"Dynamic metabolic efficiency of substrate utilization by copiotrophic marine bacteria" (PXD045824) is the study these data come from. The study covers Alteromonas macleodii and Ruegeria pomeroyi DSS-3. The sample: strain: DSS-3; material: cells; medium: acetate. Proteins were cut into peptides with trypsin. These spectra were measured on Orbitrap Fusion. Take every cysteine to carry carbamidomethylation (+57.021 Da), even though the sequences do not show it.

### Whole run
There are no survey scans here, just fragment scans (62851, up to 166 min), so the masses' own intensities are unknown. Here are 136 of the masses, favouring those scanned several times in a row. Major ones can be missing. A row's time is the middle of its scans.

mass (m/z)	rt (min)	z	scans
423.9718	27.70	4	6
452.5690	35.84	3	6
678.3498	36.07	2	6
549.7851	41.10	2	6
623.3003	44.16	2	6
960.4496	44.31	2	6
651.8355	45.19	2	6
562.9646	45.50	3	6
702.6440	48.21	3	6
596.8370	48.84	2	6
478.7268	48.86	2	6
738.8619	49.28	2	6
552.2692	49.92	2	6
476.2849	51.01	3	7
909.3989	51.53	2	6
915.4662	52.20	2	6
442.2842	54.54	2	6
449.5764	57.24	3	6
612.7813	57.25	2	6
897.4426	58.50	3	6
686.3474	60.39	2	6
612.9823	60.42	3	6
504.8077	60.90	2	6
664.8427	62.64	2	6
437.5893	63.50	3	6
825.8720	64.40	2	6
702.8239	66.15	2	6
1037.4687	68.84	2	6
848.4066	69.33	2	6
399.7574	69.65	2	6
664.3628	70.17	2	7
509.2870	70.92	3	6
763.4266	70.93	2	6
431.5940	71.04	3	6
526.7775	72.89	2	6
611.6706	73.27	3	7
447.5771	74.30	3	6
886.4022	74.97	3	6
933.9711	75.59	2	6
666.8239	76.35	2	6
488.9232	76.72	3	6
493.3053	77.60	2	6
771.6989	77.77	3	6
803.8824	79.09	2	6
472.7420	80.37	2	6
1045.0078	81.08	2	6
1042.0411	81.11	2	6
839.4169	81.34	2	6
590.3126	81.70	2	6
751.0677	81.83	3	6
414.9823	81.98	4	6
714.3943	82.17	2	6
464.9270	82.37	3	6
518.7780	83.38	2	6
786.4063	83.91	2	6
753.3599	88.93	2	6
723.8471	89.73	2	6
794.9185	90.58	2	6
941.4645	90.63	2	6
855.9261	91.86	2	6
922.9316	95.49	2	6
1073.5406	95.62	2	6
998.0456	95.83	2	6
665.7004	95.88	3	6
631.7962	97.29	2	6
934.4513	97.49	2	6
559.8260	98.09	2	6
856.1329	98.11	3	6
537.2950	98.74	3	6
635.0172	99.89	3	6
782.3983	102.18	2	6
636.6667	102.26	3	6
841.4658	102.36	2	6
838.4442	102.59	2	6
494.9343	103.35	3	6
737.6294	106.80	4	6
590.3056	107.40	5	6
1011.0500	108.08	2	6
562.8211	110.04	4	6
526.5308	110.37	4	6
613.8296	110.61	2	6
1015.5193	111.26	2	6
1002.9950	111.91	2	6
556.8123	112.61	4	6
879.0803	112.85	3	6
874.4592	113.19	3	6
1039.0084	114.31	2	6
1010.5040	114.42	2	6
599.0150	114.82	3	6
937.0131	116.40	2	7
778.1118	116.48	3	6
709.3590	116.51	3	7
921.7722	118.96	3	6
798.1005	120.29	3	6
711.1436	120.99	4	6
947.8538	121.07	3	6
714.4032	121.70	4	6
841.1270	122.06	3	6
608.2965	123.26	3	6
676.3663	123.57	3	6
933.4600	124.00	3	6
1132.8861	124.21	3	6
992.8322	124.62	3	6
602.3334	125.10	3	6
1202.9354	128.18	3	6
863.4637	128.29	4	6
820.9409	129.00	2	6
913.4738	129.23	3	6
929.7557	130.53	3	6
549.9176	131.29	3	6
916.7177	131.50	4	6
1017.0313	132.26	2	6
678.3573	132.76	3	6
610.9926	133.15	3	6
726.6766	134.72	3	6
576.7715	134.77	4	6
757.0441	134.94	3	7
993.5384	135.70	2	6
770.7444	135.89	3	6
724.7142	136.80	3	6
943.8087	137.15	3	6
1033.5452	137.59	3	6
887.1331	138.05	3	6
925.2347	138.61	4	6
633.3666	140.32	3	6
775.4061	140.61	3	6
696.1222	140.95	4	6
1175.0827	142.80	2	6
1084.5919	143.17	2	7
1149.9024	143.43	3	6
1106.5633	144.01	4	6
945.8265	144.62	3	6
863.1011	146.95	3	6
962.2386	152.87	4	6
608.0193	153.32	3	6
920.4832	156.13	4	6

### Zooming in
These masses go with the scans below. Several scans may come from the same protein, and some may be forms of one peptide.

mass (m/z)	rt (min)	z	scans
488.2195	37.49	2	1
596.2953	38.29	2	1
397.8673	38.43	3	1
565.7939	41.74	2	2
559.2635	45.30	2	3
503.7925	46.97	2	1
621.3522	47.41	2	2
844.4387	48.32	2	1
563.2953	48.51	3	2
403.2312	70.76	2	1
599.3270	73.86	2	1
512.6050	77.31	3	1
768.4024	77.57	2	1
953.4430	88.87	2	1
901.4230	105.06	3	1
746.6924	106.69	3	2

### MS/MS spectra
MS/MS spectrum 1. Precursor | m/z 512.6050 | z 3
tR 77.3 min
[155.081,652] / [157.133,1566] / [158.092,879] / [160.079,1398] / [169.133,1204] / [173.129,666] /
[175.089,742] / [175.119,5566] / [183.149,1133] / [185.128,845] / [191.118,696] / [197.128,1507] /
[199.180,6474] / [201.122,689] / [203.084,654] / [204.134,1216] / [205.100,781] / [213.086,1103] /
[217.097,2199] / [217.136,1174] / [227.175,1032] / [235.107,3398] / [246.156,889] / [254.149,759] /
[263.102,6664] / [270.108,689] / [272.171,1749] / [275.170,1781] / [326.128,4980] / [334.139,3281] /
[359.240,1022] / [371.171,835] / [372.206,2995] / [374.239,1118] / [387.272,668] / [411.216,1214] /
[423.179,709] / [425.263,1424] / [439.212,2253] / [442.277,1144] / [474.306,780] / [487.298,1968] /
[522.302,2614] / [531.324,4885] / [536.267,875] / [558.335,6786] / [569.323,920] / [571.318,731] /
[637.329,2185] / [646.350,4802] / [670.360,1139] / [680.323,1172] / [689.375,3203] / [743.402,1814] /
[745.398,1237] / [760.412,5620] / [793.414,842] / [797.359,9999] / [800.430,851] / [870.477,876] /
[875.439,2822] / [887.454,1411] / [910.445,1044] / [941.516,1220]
Putative IDs:
1) MGHIPISGPDGSLVR (prob. 0.99)
Protein: Coenzyme PQQ synthesis protein B (pqqB, Q5LTB1)
Explained peaks: 175.119 y1; 387.272 y3; 474.306 y4; 531.324 y5; 646.350 y6; 743.402 y7; 372.206 y7++; 800.430 y8; 887.454 y9; 326.128 b3; 439.212 b4; 536.267 b5; 158.092 y1-NH3; 411.216 a4; 270.108 GPD internal
Looks chimeric with: LICDTVFR, charge 2, m/z 512.27; its peaks: 227.175 b2; 522.302 y4; 637.329 y5; 797.359 y6; 910.445 y7

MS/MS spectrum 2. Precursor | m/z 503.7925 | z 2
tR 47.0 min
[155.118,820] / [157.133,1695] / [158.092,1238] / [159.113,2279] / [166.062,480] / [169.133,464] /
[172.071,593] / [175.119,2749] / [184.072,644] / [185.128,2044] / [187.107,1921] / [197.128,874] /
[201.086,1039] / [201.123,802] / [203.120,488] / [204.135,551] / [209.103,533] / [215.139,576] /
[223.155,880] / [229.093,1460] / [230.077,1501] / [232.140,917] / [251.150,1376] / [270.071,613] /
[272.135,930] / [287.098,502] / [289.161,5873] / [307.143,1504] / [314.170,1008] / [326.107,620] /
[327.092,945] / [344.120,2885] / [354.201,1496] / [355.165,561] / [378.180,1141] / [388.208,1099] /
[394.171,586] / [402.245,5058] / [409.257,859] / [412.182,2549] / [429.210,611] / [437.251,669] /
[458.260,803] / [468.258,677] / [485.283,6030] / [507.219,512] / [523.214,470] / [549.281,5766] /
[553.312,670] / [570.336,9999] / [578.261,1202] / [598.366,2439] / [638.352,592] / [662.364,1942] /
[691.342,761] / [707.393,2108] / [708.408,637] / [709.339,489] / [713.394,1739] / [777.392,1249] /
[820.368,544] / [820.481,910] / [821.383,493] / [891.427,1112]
Putative IDs:
1) SVLHPQGLR (prob. 0.99)
Protein: Coenzyme PQQ synthesis protein B (pqqB, Q5LTB1)
Explained peaks: 175.119 y1; 570.336 y5; 707.393 y6; 354.201 y6++; 820.481 y7; 187.107 b2; 437.251 b4; 662.364 b6; 158.092 y1-NH3; 553.312 y5-NH3; 159.113 a2; 409.257 a4

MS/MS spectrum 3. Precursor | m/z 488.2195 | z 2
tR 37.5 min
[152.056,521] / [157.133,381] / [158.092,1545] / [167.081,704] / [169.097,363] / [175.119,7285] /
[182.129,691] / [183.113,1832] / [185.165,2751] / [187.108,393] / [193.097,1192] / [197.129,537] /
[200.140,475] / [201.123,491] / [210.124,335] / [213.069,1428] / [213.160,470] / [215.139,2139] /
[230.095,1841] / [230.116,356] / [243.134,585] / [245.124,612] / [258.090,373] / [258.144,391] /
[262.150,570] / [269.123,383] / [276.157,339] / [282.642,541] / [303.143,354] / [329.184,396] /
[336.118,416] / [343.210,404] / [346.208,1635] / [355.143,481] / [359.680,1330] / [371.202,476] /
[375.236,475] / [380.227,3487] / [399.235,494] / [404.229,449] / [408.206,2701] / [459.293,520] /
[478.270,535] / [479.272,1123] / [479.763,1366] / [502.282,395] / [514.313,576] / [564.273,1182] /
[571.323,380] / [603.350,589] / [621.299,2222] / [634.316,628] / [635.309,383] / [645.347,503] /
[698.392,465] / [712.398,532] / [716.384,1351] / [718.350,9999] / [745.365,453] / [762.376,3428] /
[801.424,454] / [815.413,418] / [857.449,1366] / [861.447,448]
Putative IDs:
1) CPPGPYER (prob. 0.99)
Protein: Sulfur oxidation F protein (soxF, Q5LUQ2)
Explained peaks: 175.119 y1; 564.273 y4; 282.642 y4++; 621.299 y5; 718.350 y6; 359.680 y6++; 815.413 y7; 408.206 y7++; 258.090 b2; 355.143 b3; 158.092 y1-NH3; 230.095 a2
Looks chimeric with: VDREVLSR, charge 2, m/z 487.27; its peaks: 262.150 y2; 371.202 b3; 375.236 y3; 603.350 y5; 712.398 b6

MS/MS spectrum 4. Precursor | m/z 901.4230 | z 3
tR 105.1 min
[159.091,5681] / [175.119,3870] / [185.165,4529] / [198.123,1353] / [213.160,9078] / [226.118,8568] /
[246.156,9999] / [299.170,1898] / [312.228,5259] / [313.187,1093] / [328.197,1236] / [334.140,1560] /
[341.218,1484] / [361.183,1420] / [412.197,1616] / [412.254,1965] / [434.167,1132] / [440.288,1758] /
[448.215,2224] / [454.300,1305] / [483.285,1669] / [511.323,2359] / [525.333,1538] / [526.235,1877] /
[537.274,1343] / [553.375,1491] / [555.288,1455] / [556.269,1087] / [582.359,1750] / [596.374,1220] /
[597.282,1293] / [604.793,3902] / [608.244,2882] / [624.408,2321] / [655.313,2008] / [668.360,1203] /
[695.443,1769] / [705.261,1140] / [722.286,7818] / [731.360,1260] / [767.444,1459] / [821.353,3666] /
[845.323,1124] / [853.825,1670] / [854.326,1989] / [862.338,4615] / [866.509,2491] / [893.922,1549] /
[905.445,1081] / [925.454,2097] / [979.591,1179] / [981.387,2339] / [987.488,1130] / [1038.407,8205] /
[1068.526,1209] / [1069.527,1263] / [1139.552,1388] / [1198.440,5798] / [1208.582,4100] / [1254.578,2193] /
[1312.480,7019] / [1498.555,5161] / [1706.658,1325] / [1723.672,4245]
Putative IDs:
1) IVVLGAAAGGGLPQWNCGCVNCSDAR (prob. 0.99)
Protein: Coenzyme PQQ synthesis protein B (pqqB, Q5LTB1)
Explained peaks: 175.119 y1; 246.156 y2; 361.183 y3; 448.215 y4; 608.244 y5; 722.286 y6; 821.353 y7; 981.387 y8; 1038.407 y9; 1198.440 y10; 1312.480 y11; 1498.555 y12; 1723.672 y14; 862.338 y14++; 213.160 b2; 312.228 b3; 553.375 b6; 624.408 b7; 695.443 b8; 866.509 b11; 979.591 b12; 705.261 y6-NH3; 1706.658 y14-NH3; 853.825 y14-NH3++; 185.165 a2; 198.123 PQ-CO internal; 226.118 PQ internal; 313.187 LGAA internal; 341.218 VLGA internal; 412.197 PQW internal; 159.091 immonium W; 854.326 y14-NH3++ iso1

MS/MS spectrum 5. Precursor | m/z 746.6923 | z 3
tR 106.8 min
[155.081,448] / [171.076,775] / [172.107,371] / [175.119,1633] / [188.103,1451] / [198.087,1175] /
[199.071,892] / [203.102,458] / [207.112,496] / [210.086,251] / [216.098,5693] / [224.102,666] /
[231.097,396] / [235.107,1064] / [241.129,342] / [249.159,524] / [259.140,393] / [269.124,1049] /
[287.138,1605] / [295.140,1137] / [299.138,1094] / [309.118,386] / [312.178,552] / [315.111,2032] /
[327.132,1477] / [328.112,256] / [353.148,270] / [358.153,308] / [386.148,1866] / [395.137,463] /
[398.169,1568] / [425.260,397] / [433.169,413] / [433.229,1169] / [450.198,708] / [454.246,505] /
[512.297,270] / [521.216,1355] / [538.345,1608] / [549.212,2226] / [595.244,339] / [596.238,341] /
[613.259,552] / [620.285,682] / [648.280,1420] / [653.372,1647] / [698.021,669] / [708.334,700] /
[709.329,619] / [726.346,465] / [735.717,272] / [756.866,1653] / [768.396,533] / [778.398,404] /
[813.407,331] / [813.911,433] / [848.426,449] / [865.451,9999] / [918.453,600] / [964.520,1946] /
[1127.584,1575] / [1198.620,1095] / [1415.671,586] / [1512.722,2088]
Putative IDs:
1) NTAYYIPGCAYVPDDLLHR (prob. 0.99)
Protein: Coenzyme PQQ synthesis protein B (pqqB, Q5LTB1)
Explained peaks: 175.119 y1; 312.178 y2; 425.260 y3; 538.345 y4; 653.372 y5; 768.396 y6; 865.451 y7; 433.229 y7++; 964.520 y8; 1127.584 y9; 1198.620 y10; 1415.671 y12; 708.334 y12++; 1512.722 y13; 756.866 y13++; 813.407 y14++; 216.098 b2; 450.198 b4; 613.259 b5; 726.346 b6; 848.426 y7-NH3; 198.087 b2-H2O; 199.071 b2-NH3; 269.124 b3-H2O; 433.169 b4-NH3; 595.244 b5-H2O; 596.238 b5-NH3; 188.103 a2; 259.140 a3; 155.081 PG internal; 207.112 AY-CO internal; 235.107 AY internal; 299.138 YY-CO internal; 315.111 PGC internal; 327.132 YY internal; 328.112 PDD internal; 386.148 PGCA internal; 395.137 CAY internal; 398.169 AYY internal; 549.212 PGCAY internal; 648.280 PGCAYV internal; 813.911 y14++ iso1

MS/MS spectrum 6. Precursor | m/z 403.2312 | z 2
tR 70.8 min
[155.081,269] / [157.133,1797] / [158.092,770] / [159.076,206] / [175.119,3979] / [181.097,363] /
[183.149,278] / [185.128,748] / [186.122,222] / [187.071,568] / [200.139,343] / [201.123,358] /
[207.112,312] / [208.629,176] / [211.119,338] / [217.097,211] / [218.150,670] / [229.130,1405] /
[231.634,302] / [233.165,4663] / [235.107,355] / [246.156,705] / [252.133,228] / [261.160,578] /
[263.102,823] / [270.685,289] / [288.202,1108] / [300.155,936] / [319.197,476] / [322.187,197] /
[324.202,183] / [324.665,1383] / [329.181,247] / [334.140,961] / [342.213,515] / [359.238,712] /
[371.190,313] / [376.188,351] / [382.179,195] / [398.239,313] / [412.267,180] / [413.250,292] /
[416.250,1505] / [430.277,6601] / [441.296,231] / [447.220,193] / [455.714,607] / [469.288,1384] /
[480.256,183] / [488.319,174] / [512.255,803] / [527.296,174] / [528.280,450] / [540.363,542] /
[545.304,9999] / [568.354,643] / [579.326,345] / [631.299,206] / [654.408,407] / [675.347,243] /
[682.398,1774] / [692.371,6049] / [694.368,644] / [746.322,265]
Putative IDs:
1) IFDALAR (prob. 0.99)
Protein: Coenzyme PQQ synthesis protein B (pqqB, Q5LTB1)
Explained peaks: 175.119 y1; 246.156 y2; 359.238 y3; 430.277 y4; 545.304 y5; 692.371 y6; 261.160 b2; 376.188 b3; 447.220 b4; 158.092 y1-NH3; 229.130 y2-NH3; 342.213 y3-NH3; 412.267 y4-H2O; 413.250 y4-NH3; 527.296 y5-H2O; 528.280 y5-NH3; 675.347 y6-NH3; 233.165 a2; 157.133 AL-CO internal; 159.076 DA-CO internal; 185.128 AL internal; 187.071 DA internal; 235.107 FD-CO internal; 263.102 FD internal; 300.155 DAL internal; 334.140 FDA internal; 371.190 DALA internal

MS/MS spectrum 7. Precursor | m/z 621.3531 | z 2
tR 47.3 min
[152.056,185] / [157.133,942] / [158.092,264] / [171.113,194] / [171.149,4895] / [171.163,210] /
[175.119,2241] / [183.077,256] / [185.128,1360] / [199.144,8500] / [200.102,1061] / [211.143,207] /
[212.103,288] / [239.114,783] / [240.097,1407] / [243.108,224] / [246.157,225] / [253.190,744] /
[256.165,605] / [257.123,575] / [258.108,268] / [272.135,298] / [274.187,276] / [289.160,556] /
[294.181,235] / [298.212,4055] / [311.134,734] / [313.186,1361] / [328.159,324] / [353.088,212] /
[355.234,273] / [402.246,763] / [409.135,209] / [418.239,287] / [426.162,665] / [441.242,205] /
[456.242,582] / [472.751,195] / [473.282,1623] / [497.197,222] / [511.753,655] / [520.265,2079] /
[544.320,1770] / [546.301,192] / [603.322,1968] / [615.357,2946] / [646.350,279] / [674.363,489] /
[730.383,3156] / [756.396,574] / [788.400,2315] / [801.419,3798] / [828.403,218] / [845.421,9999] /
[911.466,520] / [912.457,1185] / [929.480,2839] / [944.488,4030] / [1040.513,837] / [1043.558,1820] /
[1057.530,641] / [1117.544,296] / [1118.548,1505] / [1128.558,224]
Putative IDs:
1) VVVVGGGAGGATAAR (prob. 0.99)
Protein: Sulfur oxidation F protein (soxF, Q5LUQ2)
Explained peaks: 175.119 y1; 246.157 y2; 418.239 y4; 546.301 y6; 603.322 y7; 674.363 y8; 788.400 y10; 845.421 y11; 944.488 y12; 472.751 y12++; 1043.558 y13; 199.144 b2; 298.212 b3; 158.092 y1-NH3; 828.403 y11-NH3; 171.149 a2; 243.108 GGGA internal; 256.165 VVG internal; 257.123 AGGA internal; 313.186 VVGG internal; 355.234 VVVG internal

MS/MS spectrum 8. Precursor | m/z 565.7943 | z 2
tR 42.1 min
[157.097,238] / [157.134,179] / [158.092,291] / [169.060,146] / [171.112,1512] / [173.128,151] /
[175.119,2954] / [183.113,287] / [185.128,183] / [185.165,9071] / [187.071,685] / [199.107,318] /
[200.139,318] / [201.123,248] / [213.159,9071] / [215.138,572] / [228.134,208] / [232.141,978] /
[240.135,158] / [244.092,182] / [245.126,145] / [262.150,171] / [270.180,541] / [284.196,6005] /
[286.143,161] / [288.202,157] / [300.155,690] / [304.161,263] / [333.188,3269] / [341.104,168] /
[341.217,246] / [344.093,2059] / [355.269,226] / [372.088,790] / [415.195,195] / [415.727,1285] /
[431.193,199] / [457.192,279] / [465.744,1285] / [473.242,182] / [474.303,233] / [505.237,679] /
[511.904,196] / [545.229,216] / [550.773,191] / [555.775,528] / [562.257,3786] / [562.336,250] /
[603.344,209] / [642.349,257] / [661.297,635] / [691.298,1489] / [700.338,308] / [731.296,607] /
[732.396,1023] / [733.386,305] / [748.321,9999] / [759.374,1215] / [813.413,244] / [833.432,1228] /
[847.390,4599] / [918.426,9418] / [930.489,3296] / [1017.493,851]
Putative IDs:
1) IVAVGEGGDASR (prob. 0.99)
Protein: Alcohol dehydrogenase, zinc-containing (SPO1593, Q5LT21)
Explained peaks: 175.119 y1; 262.150 y2; 333.188 y3; 505.237 y5; 562.257 y6; 691.298 y7; 748.321 y8; 847.390 y9; 918.426 y10; 1017.493 y11; 213.159 b2; 284.196 b3; 158.092 y1-NH3; 245.126 y2-NH3; 545.229 y6-NH3; 731.296 y8-NH3; 415.195 y9-H2O++; 185.165 a2; 157.097 VG internal; 169.060 GE-H2O internal; 171.112 VA internal; 187.071 GE internal; 228.134 AVG internal; 244.092 GEG internal; 270.180 VAV internal

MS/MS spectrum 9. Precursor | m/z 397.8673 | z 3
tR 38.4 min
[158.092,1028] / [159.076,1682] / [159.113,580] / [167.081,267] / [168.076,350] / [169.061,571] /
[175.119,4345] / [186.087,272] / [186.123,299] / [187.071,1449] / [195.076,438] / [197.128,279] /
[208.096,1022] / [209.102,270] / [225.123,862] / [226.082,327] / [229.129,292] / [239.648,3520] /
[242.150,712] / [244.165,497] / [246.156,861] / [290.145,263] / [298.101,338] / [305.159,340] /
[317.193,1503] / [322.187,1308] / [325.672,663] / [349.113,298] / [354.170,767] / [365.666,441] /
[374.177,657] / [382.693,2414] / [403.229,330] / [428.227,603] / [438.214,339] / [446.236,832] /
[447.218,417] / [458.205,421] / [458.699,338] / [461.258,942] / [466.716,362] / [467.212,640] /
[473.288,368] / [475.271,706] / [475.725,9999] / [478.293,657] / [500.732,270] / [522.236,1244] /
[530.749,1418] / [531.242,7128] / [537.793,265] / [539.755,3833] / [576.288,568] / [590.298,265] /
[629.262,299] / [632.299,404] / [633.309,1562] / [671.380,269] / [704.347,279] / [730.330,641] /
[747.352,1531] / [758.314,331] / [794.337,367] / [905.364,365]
Putative IDs:
1) LQGENGDRFR (prob. 0.99)
Protein: Methyltransferase-like protein (SPO3260, Q5LNE5)
Explained peaks: 175.119 y1; 322.187 y2; 478.293 y3; 239.648 y3++; 325.672 y5++; 382.693 y6++; 447.218 y7++; 475.725 y8++; 539.755 y9++; 242.150 b2; 158.092 y1-NH3; 305.159 y2-NH3; 461.258 y3-NH3; 576.288 y4-NH3; 633.309 y5-NH3; 747.352 y6-NH3; 374.177 y6-NH3++; 438.214 y7-H2O++; 466.716 y8-H2O++; 467.212 y8-NH3++; 530.749 y9-H2O++; 531.242 y9-NH3++; 225.123 b2-NH3; 500.732 b9-NH3++; 159.076 GE-CO internal; 169.061 GE-H2O internal; 186.087 QG internal; 187.071 GE internal

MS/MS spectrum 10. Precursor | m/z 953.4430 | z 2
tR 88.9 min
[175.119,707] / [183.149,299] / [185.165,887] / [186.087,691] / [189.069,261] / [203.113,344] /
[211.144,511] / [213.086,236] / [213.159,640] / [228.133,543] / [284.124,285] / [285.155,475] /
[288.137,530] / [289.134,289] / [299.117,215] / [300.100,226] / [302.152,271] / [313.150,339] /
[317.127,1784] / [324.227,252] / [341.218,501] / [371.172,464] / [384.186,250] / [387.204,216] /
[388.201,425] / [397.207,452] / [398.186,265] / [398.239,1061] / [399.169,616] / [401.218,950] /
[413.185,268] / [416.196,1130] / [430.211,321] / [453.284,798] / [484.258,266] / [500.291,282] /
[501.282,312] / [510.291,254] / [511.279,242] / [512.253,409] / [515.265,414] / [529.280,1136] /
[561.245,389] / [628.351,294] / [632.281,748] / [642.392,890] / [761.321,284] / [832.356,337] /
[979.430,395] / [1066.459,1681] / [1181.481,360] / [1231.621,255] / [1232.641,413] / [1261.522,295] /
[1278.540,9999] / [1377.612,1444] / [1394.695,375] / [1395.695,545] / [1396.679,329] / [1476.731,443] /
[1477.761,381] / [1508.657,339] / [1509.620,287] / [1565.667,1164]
Putative IDs:
1) IVQGMVPDSFAEACPER (prob. 0.99)
Protein: Methyltransferase-like protein (SPO3260, Q5LNE5)
Explained peaks: 175.119 y1; 401.218 y3; 561.245 y4; 632.281 y5; 761.321 y6; 832.356 y7; 979.430 y8; 1066.459 y9; 1181.481 y10; 1278.540 y11; 1377.612 y12; 1508.657 y13; 1565.667 y14; 213.159 b2; 341.218 b3; 398.239 b4; 529.280 b5; 628.351 b6; 384.186 y3-NH3; 1261.522 y11-NH3; 512.253 b5-NH3; 185.165 a2; 501.282 a5; 186.087 QG internal; 189.069 GM internal; 213.086 PD internal; 228.133 VQ internal; 285.155 VQG internal; 288.137 GMV internal; 317.127 QGM internal; 416.196 VQGM internal
Looks chimeric with: ADPLIYGTGTASDPVTAVR, charge 2, m/z 952.49; its peaks: 284.124 b3; 397.207 b4; 510.291 b5; 642.392 y6; 1231.621 y13; 1394.695 y14

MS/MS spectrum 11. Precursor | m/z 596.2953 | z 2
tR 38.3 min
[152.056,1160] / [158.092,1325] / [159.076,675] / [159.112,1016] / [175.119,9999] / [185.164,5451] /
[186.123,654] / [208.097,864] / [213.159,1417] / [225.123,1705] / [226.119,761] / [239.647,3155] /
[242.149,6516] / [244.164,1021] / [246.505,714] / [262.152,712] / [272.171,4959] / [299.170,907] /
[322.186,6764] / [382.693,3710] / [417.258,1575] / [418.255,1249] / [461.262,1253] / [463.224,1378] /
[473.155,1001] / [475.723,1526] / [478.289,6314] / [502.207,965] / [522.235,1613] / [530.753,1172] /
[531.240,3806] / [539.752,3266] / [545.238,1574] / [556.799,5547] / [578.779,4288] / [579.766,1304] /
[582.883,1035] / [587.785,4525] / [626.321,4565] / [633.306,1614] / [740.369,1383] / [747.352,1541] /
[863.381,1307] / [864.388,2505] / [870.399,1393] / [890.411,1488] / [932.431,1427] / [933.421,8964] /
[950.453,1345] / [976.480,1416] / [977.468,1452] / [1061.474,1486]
Same neutral mass as scan 9, in a different charge state and at about the same time. Recurring here: that scan's b2, y1, y2, y3, y6++, y8++ and y9++.
Putative IDs:
1) LQGENGDRFR (prob. 0.99)
Protein: Methyltransferase-like protein (SPO3260, Q5LNE5)
Explained peaks: 175.119 y1; 322.186 y2; 478.289 y3; 382.693 y6++; 950.453 y8; 475.723 y8++; 539.752 y9++; 242.149 b2; 299.170 b3; 870.399 b8; 158.092 y1-NH3; 461.262 y3-NH3; 633.306 y5-NH3; 747.352 y6-NH3; 932.431 y8-H2O; 933.421 y8-NH3; 1061.474 y9-NH3; 530.753 y9-H2O++; 531.240 y9-NH3++; 225.123 b2-NH3; 587.785 precursor-NH3++

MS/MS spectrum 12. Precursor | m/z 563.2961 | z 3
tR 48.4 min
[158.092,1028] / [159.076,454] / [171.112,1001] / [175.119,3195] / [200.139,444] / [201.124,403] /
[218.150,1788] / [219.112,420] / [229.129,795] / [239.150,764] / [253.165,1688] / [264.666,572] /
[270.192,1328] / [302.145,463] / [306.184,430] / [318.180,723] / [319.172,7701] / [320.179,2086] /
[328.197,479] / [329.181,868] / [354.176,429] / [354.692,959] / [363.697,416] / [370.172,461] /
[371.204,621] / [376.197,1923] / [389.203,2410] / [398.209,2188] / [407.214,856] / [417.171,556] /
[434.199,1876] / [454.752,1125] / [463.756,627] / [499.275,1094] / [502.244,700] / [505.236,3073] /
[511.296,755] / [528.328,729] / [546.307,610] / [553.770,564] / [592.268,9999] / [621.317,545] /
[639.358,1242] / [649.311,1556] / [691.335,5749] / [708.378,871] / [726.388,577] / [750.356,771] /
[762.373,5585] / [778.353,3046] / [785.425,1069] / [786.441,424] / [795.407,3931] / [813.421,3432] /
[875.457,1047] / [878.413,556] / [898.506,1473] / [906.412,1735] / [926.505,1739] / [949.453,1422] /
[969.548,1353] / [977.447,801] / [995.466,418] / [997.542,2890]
Putative IDs:
1) LRPSGQSSLAVSADGSR (prob. 0.99)
Protein: Coenzyme PQQ synthesis protein B (pqqB, Q5LTB1)
Explained peaks: 175.119 y1; 319.172 y3; 434.199 y4; 505.236 y5; 592.268 y6; 691.335 y7; 762.373 y8; 875.457 y9; 270.192 b2; 511.296 b5; 639.358 b6; 320.179 b6++; 726.388 b7; 363.697 b7++; 813.421 b8; 407.214 b8++; 926.505 b9; 463.756 b9++; 997.542 b10; 499.275 b10++; 158.092 y1-NH3; 302.145 y3-NH3; 417.171 y4-NH3; 253.165 b2-NH3; 708.378 b7-H2O; 354.692 b7-H2O++; 795.407 b8-H2O; 398.209 b8-H2O++; 454.752 b9-H2O++; 785.425 a8; 898.506 a9; 969.548 a10; 159.076 SA internal; 171.112 AV internal; 201.124 SL internal; 329.181 AVSA internal; 370.172 PSGQ internal
Looks chimeric with: VRDMFEQAK, charge 2, m/z 562.28; its peaks: 218.150 y2; 371.204 b3; 502.244 b4; 649.311 b5; 778.353 b6; 906.412 b7; 977.447 b8

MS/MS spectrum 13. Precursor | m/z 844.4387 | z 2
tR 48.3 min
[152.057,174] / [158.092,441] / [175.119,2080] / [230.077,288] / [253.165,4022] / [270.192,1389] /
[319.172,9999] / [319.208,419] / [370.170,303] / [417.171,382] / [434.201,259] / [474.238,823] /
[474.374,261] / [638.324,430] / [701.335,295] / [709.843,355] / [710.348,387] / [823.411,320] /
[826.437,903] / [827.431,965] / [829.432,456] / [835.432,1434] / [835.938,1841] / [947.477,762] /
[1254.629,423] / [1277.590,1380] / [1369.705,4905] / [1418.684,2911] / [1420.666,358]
Same neutral mass as scan 12, in a different charge state and at about the same time. Recurring here: scan 12's b2, y1, y3 and y4.
Putative IDs:
1) LRPSGQSSLAVSADGSR (prob. 0.90)
Protein: Coenzyme PQQ synthesis protein B (pqqB, Q5LTB1)
Explained peaks: 175.119 y1; 319.172 y3; 434.201 y4; 1418.684 y15; 709.843 y15++; 270.192 b2; 1369.705 b14; 158.092 y1-NH3; 417.171 y4-NH3; 701.335 y15-NH3++; 253.165 b2-NH3; 835.432 precursor-H2O++; 370.170 PSGQ internal; 710.348 y15++ iso1; 835.938 precursor-H2O++ iso1

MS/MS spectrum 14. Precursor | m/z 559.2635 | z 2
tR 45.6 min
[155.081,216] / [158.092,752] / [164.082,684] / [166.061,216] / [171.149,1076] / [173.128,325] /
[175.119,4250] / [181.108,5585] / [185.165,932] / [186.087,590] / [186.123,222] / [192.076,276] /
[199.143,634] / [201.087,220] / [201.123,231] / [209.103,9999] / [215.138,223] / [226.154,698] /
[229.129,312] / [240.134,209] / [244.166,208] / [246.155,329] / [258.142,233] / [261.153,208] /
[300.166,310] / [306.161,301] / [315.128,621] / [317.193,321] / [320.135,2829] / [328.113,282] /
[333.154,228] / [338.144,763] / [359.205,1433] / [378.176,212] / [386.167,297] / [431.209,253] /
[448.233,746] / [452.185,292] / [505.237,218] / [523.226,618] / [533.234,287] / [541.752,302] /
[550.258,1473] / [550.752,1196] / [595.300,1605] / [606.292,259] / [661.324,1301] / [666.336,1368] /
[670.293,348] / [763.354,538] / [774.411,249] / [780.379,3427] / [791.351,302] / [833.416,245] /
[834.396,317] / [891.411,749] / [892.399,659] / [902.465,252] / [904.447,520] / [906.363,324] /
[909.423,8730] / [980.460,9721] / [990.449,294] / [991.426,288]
Putative IDs:
1) HAENAFMAAR (prob. 0.99)
Protein: Methyltransferase-like protein (SPO3260, Q5LNE5)
Explained peaks: 175.119 y1; 246.155 y2; 317.193 y3; 448.233 y4; 595.300 y5; 666.336 y6; 780.379 y7; 909.423 y8; 980.460 y9; 209.103 b2; 338.144 b3; 452.185 b4; 523.226 b5; 670.293 b6; 158.092 y1-NH3; 229.129 y2-NH3; 300.166 y3-NH3; 431.209 y4-NH3; 763.354 y7-NH3; 891.411 y8-H2O; 892.399 y8-NH3; 320.135 b3-H2O; 181.108 a2; 550.258 precursor-H2O++; 550.752 precursor-NH3++; 186.087 NA internal; 201.087 AE internal; 315.128 AEN internal; 333.154 NAF internal; 386.167 AENA internal

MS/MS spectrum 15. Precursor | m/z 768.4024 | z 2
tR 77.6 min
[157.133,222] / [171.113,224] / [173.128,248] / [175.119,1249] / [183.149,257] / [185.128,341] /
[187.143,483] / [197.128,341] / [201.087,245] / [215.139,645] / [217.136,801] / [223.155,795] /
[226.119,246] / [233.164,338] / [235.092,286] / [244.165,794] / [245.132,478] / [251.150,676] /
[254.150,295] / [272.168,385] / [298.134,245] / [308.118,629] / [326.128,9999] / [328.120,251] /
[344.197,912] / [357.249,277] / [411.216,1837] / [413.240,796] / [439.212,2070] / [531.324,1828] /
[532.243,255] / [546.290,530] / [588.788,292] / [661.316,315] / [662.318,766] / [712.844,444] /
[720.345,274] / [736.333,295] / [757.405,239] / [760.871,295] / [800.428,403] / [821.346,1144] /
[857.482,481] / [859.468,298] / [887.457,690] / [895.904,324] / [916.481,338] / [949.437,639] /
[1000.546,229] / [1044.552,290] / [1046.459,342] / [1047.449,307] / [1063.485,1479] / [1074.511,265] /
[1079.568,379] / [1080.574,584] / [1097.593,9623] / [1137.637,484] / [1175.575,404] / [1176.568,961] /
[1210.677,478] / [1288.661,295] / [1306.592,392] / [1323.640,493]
The same neutral mass as scan 1, in a different charge state and at about the same time. Shared peaks include scan 1's b3, b4, y1, y5, y8 and y9.
Putative IDs:
1) MGHIPISGPDGSLVR (prob. 0.99)
Protein: Coenzyme PQQ synthesis protein B (pqqB, Q5LTB1)
Explained peaks: 175.119 y1; 531.324 y5; 800.428 y8; 887.457 y9; 1000.546 y10; 1097.593 y11; 1210.677 y12; 326.128 b3; 439.212 b4; 1080.574 y11-NH3; 308.118 b3-H2O; 298.134 a3; 411.216 a4; 223.155 HI-CO internal; 251.150 HI internal
Looks chimeric with: LTFLNKCDELER, charge 2, m/z 769.39; its peaks: 215.139 b2; 546.290 y4; 661.316 y5; 821.346 y6; 949.437 y7; 1063.485 y8; 1176.568 y9; 1323.640 y10

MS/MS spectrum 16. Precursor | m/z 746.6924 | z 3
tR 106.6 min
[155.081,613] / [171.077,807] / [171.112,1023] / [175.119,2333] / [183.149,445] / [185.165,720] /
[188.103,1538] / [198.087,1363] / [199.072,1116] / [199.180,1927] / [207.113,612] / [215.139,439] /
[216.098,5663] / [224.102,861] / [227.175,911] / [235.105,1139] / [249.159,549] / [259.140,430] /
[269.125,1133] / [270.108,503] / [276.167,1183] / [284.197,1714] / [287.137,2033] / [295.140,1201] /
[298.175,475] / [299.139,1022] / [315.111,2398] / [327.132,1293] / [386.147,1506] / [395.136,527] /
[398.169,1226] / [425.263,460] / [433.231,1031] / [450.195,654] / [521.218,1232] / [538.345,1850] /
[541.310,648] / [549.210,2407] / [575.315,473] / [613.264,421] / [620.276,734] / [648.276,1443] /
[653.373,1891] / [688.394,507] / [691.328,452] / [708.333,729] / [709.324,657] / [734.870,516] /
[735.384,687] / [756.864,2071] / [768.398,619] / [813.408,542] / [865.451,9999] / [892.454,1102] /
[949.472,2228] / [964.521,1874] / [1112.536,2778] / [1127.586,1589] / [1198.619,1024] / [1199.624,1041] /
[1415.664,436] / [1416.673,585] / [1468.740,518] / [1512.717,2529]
Same precursor as scan 5 and at about the same time. The peaks in common include scan 5's y8, y9, y10, y12, y12++, y13, y13++ and y14++.
Putative IDs:
1) NTAYYIPGCAYVPDDLLHR (prob. 0.99)
Protein: Coenzyme PQQ synthesis protein B (pqqB, Q5LTB1)
Explained peaks: 175.119 y1; 425.263 y3; 538.345 y4; 653.373 y5; 768.398 y6; 865.451 y7; 433.231 y7++; 964.521 y8; 1127.586 y9; 1198.619 y10; 1415.664 y12; 708.333 y12++; 1512.717 y13; 756.864 y13++; 813.408 y14++; 216.098 b2; 287.137 b3; 450.195 b4; 613.264 b5; 198.087 b2-H2O; 199.072 b2-NH3; 269.125 b3-H2O; 270.108 b3-NH3; 709.324 b6-NH3; 188.103 a2; 259.140 a3; 155.081 PG internal; 199.180 LL-CO internal; 207.113 AY-CO internal; 227.175 LL internal; 235.105 AY internal; 299.139 YY-CO internal; 315.111 PGC internal; 327.132 YY internal; 386.147 PGCA internal; 395.136 CAY internal; 398.169 AYY internal; 549.210 PGCAY internal; 648.276 PGCAYV internal; 1199.624 y10 iso1; 1416.673 y12 iso1

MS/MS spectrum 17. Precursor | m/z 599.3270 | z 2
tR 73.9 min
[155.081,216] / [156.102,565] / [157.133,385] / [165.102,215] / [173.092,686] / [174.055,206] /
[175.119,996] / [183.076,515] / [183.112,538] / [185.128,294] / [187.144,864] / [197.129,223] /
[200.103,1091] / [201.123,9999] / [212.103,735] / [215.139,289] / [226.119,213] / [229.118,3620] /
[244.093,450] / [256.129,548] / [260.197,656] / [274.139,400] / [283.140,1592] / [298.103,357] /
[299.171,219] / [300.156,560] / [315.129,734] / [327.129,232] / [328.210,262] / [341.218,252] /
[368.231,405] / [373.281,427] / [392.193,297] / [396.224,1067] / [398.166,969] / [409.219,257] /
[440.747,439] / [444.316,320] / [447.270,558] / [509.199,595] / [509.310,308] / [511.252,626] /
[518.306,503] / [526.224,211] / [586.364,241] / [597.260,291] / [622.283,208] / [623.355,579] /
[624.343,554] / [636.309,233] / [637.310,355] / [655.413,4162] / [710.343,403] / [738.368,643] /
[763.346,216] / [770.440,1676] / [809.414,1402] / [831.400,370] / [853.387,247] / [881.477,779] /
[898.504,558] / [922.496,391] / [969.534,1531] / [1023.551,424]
Putative IDs:
1) DIAQDPNAILK (prob. 0.99)
Protein: Methyltransferase-like protein (SPO3260, Q5LNE5)
Explained peaks: 260.197 y2; 373.281 y3; 444.316 y4; 655.413 y6; 328.210 y6++; 770.440 y7; 898.504 y8; 969.534 y9; 229.118 b2; 300.156 b3; 881.477 y8-NH3; 440.747 y8-H2O++; 622.283 b6-H2O; 201.123 a2; 157.133 IA-CO internal; 185.128 IA internal; 200.103 AQ internal; 212.103 PN internal; 244.093 QD internal; 283.140 PNA internal; 299.171 NAI internal; 315.129 AQD internal; 327.129 DPN internal; 396.224 PNAI internal; 398.166 DPNA internal; 509.310 PNAIL internal
Looks chimeric with: TATIADTIYAR, charge 2, m/z 598.32; its peaks: 173.092 b2; 175.119 y1; 274.139 b3; 409.219 y3; 809.414 y7; 922.496 y8; 1023.551 y9

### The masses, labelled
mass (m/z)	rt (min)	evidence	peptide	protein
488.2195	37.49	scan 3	CPPGPYER	soxF
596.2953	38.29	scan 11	LQGENGDRFR	Methyltransferase-like protein (Q5LNE5)
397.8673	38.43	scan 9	LQGENGDRFR	Methyltransferase-like protein (Q5LNE5)
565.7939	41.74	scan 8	IVAVGEGGDASR	Alcohol dehydrogenase, zinc-containing (Q5LT21)
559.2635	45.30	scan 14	HAENAFMAAR	Methyltransferase-like protein (Q5LNE5)
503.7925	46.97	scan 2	SVLHPQGLR	pqqB
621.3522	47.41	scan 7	VVVVGGGAGGATAAR	soxF
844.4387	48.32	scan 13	LRPSGQSSLAVSADGSR	pqqB
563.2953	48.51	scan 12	LRPSGQSSLAVSADGSR	pqqB
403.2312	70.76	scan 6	IFDALAR	pqqB
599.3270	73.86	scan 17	DIAQDPNAILK	Methyltransferase-like protein (Q5LNE5)
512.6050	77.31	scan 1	MGHIPISGPDGSLVR	pqqB
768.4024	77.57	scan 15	MGHIPISGPDGSLVR	pqqB
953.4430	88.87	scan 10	IVQGMVPDSFAEACPER	Methyltransferase-like protein (Q5LNE5)
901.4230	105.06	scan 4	IVVLGAAAGGGLPQWNCGCVNCSDAR	pqqB
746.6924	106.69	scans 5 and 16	NTAYYIPGCAYVPDDLLHR	pqqB

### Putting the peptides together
- Scans 1, 2, 4, 5, 6, 12, 13, 15 and 16: 6 peptides of Coenzyme PQQ synthesis protein B (pqqB, Q5LTB1). These scans cover residues 3-28, 32-48, 66-74, 120-126, 185-203 and 235-249 of its 295 residues.
- Scans 3 and 7: 2 peptides of Sulfur oxidation F protein (soxF, Q5LUQ2). These scans cover residues 32-46 and 190-197 of its 420 residues.
- Scans 9, 10, 11, 14 and 17: 4 peptides of Methyltransferase-like protein (SPO3260, Q5LNE5). These scans cover residues 15-24, 148-158, 172-188 and 234-243 of its 260 residues.